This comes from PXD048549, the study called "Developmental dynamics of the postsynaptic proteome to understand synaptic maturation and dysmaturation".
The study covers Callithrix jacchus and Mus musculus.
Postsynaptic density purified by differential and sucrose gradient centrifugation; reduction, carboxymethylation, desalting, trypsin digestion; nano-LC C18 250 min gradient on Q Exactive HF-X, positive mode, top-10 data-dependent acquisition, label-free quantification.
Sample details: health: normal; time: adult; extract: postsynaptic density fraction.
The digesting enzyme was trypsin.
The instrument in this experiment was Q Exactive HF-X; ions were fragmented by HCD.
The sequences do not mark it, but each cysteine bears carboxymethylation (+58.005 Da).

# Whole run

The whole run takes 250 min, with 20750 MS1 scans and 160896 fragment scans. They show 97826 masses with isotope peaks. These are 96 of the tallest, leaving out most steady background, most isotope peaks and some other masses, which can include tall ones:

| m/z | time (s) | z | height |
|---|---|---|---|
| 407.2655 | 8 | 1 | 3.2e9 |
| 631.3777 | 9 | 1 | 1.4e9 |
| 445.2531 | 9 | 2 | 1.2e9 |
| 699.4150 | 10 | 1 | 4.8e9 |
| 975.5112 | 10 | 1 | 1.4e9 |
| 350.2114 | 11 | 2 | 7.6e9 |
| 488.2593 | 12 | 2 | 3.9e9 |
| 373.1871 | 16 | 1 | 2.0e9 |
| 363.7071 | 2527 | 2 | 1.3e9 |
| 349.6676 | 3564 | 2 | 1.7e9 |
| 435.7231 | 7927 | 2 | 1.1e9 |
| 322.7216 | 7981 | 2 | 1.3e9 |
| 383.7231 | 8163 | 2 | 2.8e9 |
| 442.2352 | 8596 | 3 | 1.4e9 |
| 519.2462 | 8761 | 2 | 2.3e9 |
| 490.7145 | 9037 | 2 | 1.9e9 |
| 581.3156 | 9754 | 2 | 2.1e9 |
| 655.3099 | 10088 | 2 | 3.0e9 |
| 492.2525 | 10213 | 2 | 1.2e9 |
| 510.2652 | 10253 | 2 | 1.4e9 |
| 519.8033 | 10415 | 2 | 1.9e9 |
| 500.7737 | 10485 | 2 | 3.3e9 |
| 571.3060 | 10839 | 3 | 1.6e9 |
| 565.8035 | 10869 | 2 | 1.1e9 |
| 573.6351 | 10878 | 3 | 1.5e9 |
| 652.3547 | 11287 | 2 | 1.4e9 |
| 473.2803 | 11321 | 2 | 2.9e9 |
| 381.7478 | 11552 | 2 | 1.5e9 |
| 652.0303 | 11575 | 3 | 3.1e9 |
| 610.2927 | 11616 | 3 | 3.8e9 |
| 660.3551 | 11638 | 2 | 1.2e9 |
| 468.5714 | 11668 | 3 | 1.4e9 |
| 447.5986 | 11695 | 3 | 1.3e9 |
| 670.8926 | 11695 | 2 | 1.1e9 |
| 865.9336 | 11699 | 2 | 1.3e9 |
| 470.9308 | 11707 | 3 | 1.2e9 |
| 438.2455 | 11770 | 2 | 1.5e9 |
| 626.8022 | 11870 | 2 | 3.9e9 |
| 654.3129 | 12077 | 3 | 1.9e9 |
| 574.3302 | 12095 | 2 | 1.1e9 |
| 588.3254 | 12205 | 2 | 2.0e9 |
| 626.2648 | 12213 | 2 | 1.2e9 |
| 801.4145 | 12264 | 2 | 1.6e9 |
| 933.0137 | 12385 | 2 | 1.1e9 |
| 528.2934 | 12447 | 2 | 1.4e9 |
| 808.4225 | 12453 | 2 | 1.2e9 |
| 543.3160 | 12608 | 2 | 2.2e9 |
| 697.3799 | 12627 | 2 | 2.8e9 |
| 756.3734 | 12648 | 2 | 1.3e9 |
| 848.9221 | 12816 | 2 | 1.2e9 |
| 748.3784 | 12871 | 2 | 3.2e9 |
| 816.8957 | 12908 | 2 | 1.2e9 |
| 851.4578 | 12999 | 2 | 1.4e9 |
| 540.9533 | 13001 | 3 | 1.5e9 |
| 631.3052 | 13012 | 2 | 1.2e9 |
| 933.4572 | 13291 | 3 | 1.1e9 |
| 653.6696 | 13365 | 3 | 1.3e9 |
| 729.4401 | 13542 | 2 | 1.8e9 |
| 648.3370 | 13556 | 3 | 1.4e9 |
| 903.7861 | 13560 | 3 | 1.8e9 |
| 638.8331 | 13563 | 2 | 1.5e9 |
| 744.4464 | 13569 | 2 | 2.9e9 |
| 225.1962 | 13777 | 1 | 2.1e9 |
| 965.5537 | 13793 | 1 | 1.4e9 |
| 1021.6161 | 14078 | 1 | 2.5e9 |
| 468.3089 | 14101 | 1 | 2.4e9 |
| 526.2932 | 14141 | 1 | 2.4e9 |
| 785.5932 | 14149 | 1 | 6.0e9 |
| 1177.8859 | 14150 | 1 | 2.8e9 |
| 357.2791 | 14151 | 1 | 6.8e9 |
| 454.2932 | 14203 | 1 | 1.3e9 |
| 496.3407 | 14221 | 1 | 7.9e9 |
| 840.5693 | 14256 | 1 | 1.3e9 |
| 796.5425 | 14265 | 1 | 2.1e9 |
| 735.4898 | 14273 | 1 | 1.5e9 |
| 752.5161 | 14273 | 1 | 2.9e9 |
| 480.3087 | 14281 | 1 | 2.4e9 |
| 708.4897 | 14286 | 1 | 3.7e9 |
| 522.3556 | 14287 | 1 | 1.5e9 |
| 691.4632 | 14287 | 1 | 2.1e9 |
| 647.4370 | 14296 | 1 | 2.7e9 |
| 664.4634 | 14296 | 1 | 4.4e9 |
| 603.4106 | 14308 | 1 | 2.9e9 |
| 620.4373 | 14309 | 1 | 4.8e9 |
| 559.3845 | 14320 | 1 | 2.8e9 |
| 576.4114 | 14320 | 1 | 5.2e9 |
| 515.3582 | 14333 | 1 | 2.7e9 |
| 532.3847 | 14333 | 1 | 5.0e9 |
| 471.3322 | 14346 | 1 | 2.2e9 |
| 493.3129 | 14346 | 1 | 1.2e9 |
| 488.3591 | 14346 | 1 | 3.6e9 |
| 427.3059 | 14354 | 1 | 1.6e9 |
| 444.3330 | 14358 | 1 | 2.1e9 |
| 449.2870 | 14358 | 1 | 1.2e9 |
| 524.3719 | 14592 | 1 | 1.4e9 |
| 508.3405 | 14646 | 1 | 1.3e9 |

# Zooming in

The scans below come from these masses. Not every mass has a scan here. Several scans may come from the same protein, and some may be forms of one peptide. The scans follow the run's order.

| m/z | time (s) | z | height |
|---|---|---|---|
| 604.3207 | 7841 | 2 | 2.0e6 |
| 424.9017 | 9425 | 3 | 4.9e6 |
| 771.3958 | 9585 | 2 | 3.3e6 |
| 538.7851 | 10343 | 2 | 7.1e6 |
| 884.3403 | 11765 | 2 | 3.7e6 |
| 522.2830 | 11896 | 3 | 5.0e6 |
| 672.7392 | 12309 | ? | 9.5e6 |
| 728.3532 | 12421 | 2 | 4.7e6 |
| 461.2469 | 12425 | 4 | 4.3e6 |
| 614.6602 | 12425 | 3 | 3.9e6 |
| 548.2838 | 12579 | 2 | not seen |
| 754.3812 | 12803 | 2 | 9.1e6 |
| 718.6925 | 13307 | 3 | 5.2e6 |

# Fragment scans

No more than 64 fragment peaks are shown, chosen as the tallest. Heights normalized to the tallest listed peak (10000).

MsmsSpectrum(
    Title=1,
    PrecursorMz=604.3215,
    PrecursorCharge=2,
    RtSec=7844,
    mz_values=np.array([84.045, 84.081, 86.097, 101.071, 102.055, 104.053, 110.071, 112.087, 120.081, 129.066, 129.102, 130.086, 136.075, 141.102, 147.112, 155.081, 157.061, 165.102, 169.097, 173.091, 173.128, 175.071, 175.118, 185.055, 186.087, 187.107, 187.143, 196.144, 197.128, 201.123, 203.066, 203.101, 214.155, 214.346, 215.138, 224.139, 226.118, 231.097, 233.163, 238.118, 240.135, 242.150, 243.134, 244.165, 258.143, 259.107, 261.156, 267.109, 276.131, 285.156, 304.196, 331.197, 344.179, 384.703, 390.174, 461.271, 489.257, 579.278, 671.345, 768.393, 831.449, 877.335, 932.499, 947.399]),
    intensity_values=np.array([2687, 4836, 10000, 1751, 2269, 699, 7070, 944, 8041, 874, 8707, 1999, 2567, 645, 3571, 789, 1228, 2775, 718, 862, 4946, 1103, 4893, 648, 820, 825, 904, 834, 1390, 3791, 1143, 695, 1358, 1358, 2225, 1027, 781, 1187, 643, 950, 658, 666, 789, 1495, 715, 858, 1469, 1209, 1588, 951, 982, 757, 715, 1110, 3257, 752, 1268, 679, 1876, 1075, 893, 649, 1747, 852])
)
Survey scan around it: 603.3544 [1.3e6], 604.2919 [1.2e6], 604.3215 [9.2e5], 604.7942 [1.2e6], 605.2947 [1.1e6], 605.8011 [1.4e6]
Fragment annotation:
Imm-E-H2O	84.05
Imm-K-NH3	84.08
Imm-L/I	86.10
Imm-Q	101.07
Imm-E	102.06
Imm-F	120.08
y1-H2O	129.10
y1-NH3	130.09
y1	147.11
b2-NH3	259.11
y2	261.16
b2	276.13
internal TEI	344.18
y4	461.27
y7	831.45
y8	932.50
Candidates, best first:
#1 FQTEIQTVNK 0.99

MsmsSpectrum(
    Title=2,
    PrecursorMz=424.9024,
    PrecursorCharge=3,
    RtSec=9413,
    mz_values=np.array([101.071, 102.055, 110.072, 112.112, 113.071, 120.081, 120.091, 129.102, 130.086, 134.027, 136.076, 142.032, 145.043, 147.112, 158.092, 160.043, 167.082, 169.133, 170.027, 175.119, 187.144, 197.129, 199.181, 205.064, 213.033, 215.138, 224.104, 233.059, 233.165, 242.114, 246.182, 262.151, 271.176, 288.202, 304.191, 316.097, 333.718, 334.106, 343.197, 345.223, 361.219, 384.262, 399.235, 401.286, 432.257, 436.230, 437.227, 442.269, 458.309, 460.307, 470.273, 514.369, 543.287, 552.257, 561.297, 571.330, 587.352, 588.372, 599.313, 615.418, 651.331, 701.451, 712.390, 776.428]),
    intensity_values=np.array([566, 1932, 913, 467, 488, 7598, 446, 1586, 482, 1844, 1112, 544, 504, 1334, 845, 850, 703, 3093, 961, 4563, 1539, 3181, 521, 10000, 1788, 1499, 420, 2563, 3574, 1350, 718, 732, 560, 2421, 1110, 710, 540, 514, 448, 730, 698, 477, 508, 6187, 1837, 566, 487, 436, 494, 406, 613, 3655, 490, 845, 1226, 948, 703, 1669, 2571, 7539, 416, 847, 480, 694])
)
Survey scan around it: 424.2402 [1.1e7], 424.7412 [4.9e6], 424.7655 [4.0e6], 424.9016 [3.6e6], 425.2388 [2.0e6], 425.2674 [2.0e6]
Fragment annotation:
Imm-E	102.06
y1-NH3	158.09
y1	175.12
y2	262.15
y3	361.22
b3	399.24
y4	432.26
b4	470.27
y5-H2O	543.29
y5	561.30
b5	599.31
b6	712.39
Candidates, best first:
#1 RLEAELEAVSR 0.90
Probable co-eluting peptide: ACTILLR, 2+, precursor 424.24. Ions: b2 233.06, y2 288.20, b3 334.11, y3 401.29, y4 514.37, y5 615.42, y6 776.43

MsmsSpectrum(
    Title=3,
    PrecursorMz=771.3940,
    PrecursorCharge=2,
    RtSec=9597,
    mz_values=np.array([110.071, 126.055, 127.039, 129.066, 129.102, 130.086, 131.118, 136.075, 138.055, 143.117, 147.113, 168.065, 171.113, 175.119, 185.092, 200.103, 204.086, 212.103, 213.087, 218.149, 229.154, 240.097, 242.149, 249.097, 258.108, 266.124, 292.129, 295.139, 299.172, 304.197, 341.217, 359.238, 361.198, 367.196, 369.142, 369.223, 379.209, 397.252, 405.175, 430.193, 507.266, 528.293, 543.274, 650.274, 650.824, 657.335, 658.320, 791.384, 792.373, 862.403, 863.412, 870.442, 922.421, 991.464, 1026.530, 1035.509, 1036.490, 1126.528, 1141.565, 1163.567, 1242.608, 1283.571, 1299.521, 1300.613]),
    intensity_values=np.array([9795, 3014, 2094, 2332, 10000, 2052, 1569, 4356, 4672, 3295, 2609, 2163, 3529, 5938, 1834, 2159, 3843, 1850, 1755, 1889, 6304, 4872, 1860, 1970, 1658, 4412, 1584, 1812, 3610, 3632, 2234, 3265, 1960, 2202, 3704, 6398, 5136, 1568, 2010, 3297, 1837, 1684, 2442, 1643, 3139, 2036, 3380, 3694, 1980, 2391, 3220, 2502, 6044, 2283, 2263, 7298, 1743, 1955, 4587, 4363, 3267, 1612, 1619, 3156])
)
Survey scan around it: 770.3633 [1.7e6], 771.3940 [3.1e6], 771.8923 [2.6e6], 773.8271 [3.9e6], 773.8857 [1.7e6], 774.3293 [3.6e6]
Fragment annotation:
Imm-H	110.07
y1	175.12
b2	242.15
y3	359.24
b3-H2O	361.20
b6-H2O++	367.20
b3	379.21
b4	507.27
y11++	650.82
y7	791.38
y8	922.42
y9	1035.51
y10	1163.57
y11	1300.61
Candidates, best first:
#1 LQHQLMSTEDALR 0.99

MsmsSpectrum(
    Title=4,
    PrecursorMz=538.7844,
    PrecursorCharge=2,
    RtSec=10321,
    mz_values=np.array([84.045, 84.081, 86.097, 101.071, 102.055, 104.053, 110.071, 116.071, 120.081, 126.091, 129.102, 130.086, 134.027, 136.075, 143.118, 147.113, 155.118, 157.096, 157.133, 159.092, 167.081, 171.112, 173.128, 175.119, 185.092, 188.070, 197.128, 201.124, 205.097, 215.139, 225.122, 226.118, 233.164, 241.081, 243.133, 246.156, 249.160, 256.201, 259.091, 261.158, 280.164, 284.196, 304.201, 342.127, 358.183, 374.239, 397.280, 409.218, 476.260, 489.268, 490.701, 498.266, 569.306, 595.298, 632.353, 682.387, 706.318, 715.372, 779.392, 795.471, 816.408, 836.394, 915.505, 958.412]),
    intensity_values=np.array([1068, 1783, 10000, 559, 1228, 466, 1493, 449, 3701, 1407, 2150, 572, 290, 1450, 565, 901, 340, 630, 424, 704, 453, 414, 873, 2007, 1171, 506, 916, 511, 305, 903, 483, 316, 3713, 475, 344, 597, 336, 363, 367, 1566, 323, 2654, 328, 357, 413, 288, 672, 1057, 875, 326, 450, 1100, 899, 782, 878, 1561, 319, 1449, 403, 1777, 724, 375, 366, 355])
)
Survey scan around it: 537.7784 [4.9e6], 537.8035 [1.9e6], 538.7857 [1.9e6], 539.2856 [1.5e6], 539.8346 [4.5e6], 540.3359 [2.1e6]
Fragment annotation:
Imm-E-H2O	84.05
Imm-K-NH3	84.08
Imm-L/I	86.10
Imm-E	102.06
Imm-F	120.08
y1-H2O	129.10
y1-NH3	130.09
y1	147.11
a2	233.16
b2	261.16
internal PED	342.13
y6++	358.18
y3	374.24
y4	489.27
y6	715.37
b7	816.41
Candidates, best first:
#1 FITPEDLNK 0.99

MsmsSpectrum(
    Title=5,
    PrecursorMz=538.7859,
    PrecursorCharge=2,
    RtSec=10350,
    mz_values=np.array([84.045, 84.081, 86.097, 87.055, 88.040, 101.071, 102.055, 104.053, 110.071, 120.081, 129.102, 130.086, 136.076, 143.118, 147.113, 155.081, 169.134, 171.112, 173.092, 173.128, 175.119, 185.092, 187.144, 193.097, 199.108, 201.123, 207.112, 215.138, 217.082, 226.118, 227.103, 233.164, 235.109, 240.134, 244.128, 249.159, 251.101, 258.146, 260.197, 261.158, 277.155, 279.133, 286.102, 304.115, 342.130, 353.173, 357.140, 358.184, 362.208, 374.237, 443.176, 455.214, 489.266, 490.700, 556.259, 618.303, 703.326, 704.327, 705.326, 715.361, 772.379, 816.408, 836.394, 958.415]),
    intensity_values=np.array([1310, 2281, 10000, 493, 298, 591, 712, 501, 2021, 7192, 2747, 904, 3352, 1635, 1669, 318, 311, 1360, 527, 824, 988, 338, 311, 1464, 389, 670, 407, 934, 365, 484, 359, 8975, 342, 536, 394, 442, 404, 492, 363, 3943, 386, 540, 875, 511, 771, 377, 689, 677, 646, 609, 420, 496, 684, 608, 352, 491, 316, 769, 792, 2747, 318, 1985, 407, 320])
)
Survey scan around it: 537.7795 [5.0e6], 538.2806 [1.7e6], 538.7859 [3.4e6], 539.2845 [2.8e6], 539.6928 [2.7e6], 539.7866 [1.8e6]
Same precursor as scan 4 and at about the same time. Recurring here: that scan's b2, b7, y1, y3, y4, y6 and y6++.
Fragment annotation:
Imm-E-H2O	84.05
Imm-K-NH3	84.08
Imm-L/I	86.10
Imm-N	87.06
Imm-D	88.04
Imm-E	102.06
Imm-F	120.08
y1-H2O	129.10
y1-NH3	130.09
y1	147.11
internal TP-CO	171.11
internal IT-CO	187.14
internal TP	199.11
internal IT	215.14
internal PE	227.10
a2	233.16
y2-NH3	244.13
b2	261.16
internal PED	342.13
y6++	358.18
b3	362.21
y3	374.24
internal TPED	443.18
internal PEDL	455.21
y4	489.27
y5	618.30
b6	703.33
y6	715.36
b7	816.41
Candidates, best first:
#1 FITPEDLNK 0.99

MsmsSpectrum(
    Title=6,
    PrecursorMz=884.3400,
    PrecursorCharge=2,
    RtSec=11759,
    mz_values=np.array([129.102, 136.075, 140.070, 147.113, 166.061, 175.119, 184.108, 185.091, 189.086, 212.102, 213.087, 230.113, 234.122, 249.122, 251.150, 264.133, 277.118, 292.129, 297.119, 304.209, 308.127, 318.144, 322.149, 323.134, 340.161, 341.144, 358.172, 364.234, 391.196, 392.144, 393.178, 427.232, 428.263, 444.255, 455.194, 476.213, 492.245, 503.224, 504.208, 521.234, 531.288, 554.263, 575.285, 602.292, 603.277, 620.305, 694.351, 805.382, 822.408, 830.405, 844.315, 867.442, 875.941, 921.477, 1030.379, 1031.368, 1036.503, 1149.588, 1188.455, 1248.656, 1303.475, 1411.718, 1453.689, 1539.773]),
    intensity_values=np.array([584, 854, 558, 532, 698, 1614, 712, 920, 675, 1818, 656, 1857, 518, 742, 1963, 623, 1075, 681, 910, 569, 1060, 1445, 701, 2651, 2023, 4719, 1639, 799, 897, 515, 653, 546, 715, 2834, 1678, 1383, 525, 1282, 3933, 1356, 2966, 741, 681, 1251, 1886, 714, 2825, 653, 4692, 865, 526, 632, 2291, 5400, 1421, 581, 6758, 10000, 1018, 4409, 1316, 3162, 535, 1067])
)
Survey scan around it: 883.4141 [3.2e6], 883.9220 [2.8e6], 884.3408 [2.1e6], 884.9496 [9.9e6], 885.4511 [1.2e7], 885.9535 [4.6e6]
Fragment annotation:
y1-H2O	129.10
y1	147.11
b2	189.09
y2	308.13
b3-H2O	318.14
y3	455.19
y4	554.26
y6	844.32
y8	1030.38
y10	1188.46
y11	1303.48
Candidates, best first:
#1 TSFEDGTGECEVFCK 0.90
Probable co-eluting peptide: QTQYVLDVQYSPTAR, 2+, precursor 884.95. Ions: y1 175.12, b2 230.11, b3 358.17, y4 444.26, b4 521.23, y5 531.29, b5 620.31, y6 694.35, y7 822.41, y8 921.48, y9 1036.50, y10 1149.59, y11 1248.66, y12 1411.72, y13 1539.77

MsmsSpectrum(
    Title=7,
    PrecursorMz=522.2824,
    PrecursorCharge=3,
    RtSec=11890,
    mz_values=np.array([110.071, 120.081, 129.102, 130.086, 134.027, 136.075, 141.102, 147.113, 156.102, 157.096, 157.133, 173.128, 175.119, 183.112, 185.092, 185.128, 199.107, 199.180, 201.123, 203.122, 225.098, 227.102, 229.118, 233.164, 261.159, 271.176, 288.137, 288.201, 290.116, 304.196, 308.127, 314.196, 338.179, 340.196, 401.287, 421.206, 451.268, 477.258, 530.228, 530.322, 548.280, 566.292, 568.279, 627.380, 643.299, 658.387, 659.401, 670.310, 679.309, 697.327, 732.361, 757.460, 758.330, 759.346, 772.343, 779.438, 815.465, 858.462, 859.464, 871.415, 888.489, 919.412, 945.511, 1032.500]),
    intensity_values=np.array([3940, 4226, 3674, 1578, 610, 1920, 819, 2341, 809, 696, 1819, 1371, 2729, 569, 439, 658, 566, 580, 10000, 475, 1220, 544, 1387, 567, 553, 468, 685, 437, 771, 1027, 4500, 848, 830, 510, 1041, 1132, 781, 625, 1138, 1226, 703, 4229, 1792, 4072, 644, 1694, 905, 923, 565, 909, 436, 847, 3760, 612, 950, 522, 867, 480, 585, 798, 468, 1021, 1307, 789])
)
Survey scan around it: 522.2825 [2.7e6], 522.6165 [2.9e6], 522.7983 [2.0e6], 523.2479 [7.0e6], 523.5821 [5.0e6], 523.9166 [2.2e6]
Fragment annotation:
Imm-H	110.07
y1	175.12
b2	225.10
y2-NH3	271.18
y2	288.20
y5++	314.20
b3	338.18
y3	401.29
b4	451.27
y4	530.32
b5-H2O	548.28
b5	566.29
y5	627.38
b7-H2O	732.36
y7	815.47
Candidates, best first:
#1 HSLIDPSSTPELLR 0.99

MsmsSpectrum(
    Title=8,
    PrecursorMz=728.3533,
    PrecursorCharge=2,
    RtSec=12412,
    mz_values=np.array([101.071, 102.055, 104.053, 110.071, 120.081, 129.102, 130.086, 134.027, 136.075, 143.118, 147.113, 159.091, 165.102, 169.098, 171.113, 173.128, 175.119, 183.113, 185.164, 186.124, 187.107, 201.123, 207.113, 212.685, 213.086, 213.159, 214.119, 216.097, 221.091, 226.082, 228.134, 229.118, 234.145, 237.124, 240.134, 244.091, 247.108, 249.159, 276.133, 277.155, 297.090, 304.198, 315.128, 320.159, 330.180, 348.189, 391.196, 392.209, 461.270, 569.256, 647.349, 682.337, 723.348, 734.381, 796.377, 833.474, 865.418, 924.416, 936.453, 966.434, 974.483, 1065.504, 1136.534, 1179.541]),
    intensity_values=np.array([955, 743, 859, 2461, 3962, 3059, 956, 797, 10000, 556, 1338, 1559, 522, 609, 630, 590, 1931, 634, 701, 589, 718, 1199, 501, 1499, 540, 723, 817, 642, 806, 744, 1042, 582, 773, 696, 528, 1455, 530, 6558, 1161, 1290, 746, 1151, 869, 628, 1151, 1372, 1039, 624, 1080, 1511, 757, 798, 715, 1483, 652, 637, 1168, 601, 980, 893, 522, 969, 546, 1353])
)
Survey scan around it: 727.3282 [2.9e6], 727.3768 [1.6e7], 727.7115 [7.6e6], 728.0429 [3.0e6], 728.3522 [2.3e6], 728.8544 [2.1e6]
Fragment annotation:
Imm-E	102.06
Imm-M	104.05
y1-H2O	129.10
y1-NH3	130.09
Imm-Y	136.08
y1	147.11
Imm-W	159.09
internal NE-CO	216.10
internal NE-H2O	226.08
internal IN	228.13
y2	234.15
internal NE	244.09
a2	249.16
b2	277.16
internal NEA	315.13
y3-H2O	330.18
y3	348.19
b3	391.20
y4	461.27
y5	647.35
y6	734.38
y7	865.42
y8	936.45
y9	1065.50
y10	1179.54
Candidates, best first:
#1 YINEAMSWLNSK 0.99

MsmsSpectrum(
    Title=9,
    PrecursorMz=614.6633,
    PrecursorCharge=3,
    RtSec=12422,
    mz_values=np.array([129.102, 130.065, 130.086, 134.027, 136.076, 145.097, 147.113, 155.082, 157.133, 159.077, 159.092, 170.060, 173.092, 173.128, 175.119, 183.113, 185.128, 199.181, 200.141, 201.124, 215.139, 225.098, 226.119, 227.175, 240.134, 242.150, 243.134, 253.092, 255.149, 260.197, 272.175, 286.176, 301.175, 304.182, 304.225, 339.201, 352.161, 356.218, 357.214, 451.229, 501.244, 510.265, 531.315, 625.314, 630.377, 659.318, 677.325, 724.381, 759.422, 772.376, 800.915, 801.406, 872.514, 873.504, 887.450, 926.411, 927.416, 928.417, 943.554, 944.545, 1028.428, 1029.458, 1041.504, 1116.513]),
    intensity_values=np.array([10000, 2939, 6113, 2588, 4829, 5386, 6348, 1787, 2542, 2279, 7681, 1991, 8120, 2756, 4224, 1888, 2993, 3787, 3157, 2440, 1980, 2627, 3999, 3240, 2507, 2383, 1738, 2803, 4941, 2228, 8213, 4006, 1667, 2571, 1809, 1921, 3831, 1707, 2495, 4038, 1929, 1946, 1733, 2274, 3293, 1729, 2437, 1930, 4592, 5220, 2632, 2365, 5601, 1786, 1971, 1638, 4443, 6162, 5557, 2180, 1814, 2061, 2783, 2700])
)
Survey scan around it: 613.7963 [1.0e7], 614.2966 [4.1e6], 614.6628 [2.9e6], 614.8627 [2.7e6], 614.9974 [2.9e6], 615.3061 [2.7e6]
Fragment annotation:
y1-H2O	129.10
y1-NH3	130.09
a2	145.10
y1	147.11
b2-H2O	155.08
b2	173.09
y2	260.20
b5	510.27
b9	1028.43
Candidates, best first:
#1 ATSHICEVEKEIALLK 0.90

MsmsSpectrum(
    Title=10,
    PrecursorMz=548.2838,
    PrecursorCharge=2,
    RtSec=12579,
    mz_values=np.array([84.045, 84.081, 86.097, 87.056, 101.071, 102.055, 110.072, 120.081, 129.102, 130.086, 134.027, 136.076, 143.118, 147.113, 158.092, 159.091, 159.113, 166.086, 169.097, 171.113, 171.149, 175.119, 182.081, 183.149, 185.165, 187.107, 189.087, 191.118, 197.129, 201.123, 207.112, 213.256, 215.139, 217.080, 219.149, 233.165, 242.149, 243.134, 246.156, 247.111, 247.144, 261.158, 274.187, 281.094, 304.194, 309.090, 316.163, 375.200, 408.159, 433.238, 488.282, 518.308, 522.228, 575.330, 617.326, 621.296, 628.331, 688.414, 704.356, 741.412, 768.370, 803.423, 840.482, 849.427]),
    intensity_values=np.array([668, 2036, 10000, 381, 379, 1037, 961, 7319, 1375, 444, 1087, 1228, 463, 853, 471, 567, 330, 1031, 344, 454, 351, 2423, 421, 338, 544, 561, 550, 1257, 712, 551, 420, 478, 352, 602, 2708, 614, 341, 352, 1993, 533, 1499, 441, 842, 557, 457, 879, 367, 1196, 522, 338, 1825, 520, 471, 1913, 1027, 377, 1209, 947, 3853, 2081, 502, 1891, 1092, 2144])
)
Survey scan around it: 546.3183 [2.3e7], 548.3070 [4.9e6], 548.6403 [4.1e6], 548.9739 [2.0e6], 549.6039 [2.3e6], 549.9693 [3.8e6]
Fragment annotation:
Imm-L/I	86.10
Imm-F	120.08
internal IG-CO	143.12
y1-NH3	158.09
internal IG	171.11
y1	175.12
internal PV	197.13
a2	219.15
b2	247.14
internal FC-CO	281.09
internal FC	309.09
b3	408.16
y4	518.31
y5	575.33
y6	688.41
y7	849.43
Candidates, best first:
#1 VFCIGPVFR 0.90
Probable co-eluting peptide: KQELELVVSELEAR, 3+, precursor 548.30. Ions: y2 246.16, y3 375.20, y4 488.28, y5 617.33, b5 628.33, y6 704.36, b6 741.41, y7 803.42, b7 840.48

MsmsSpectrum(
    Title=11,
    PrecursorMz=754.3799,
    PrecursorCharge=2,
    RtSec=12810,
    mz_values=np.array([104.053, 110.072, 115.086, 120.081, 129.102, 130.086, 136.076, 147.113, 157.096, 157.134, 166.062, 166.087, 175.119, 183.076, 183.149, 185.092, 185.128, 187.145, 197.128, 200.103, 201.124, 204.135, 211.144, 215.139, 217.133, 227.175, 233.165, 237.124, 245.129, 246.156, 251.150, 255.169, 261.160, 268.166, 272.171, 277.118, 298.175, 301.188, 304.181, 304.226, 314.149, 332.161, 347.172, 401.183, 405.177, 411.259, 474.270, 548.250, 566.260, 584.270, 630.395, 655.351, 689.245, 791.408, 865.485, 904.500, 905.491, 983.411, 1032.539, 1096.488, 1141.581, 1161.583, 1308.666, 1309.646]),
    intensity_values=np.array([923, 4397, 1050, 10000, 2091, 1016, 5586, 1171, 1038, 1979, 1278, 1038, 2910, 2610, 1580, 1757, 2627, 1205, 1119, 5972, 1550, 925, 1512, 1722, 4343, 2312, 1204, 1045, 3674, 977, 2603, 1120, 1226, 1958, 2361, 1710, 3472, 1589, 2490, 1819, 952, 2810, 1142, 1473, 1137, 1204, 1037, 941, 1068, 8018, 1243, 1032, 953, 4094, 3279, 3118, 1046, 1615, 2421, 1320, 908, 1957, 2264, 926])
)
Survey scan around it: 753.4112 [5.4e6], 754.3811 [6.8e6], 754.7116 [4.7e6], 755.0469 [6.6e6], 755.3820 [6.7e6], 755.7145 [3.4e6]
Fragment annotation:
Imm-F	120.08
y1	175.12
b2-NH3	183.08
b2	200.10
y2	246.16
b3	347.17
internal QFE	405.18
y6	630.40
y7	791.41
y8	904.50
y9	1032.54
y10	1161.58
y11	1308.67
Candidates, best first:
#1 AQFEQLCASLLAR 0.99

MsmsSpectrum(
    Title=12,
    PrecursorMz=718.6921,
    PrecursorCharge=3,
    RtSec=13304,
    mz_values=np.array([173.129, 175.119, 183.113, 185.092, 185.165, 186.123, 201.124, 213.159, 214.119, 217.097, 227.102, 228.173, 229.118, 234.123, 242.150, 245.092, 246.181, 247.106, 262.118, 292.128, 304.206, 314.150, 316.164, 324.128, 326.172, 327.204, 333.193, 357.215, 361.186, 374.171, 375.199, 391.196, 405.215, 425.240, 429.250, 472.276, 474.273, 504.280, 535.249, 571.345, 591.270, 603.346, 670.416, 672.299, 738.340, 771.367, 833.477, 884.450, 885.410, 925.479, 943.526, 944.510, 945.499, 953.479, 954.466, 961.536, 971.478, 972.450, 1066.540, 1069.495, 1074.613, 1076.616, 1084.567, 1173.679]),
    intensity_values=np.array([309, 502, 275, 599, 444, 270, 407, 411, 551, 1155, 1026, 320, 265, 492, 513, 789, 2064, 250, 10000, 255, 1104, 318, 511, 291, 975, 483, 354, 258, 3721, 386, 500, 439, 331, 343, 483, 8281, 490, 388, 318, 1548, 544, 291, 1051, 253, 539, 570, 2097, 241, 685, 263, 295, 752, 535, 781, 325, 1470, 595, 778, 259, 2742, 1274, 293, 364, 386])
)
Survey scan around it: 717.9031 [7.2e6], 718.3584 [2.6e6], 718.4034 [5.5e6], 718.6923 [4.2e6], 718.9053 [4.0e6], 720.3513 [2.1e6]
Fragment annotation:
y1	175.12
y3	375.20
y9++	535.25
y5	591.27
b6	672.30
y6	738.34
b7	771.37
b8	884.45
y7	885.41
b9-H2O	953.48
b9-NH3	954.47
b9	971.48
y8	972.45
b10-H2O	1066.54
y9	1069.50
b10	1084.57
Candidates, best first:
#1 KPVADCVISIPSFFTDAER selected as M+1 0.99

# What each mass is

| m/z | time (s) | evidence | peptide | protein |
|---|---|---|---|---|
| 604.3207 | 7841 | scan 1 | FQTEIQTVNK | DARS |
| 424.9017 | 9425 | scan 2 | RLEAELEAVSR | CLIP2 |
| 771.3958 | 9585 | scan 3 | LQHQLMSTEDALR | CLIP2 |
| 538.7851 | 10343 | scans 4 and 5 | FITPEDLNK | HSPA4L |
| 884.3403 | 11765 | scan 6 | TSFEDGTGECEVFCK | HSPA4L |
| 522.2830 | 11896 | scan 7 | HSLIDPSSTPELLR | CLIP2 |
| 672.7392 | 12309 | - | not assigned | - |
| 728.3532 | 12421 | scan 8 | YINEAMSWLNSK | HSPA4L |
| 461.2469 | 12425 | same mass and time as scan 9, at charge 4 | ATSHICEVEKEIALLK | CLIP2 |
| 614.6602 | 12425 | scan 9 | ATSHICEVEKEIALLK | CLIP2 |
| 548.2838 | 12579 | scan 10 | VFCIGPVFR | DARS |
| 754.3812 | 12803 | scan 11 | AQFEQLCASLLAR | HSPA4L |
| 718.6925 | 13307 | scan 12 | KPVADCVISIPSFFTDAER selected as M+1 | HSPA4L |

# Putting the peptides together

- Scans 1 and 10: 2 peptides of Aspartate--tRNA ligase, cytoplasmic (DARS, U3FGC8). These scans cover residues 265-273 and 321-330 of its 501 residues.
- Scans 2, 3, 7 and 9: 4 peptides of CAP-Gly domain containing linker protein 2 (CLIP2, U3F6R2). These scans cover residues 385-400, 876-886 and 972-998 of its 1046 residues.
- Scans 4, 5, 6, 8, 11 and 12: 5 peptides of Heat shock 70 kDa protein 4L (HSPA4L, A0A8I3WMV3). These scans cover residues 231-249, 400-412, 504-518, 739-747 and 837-848 of its 936 residues.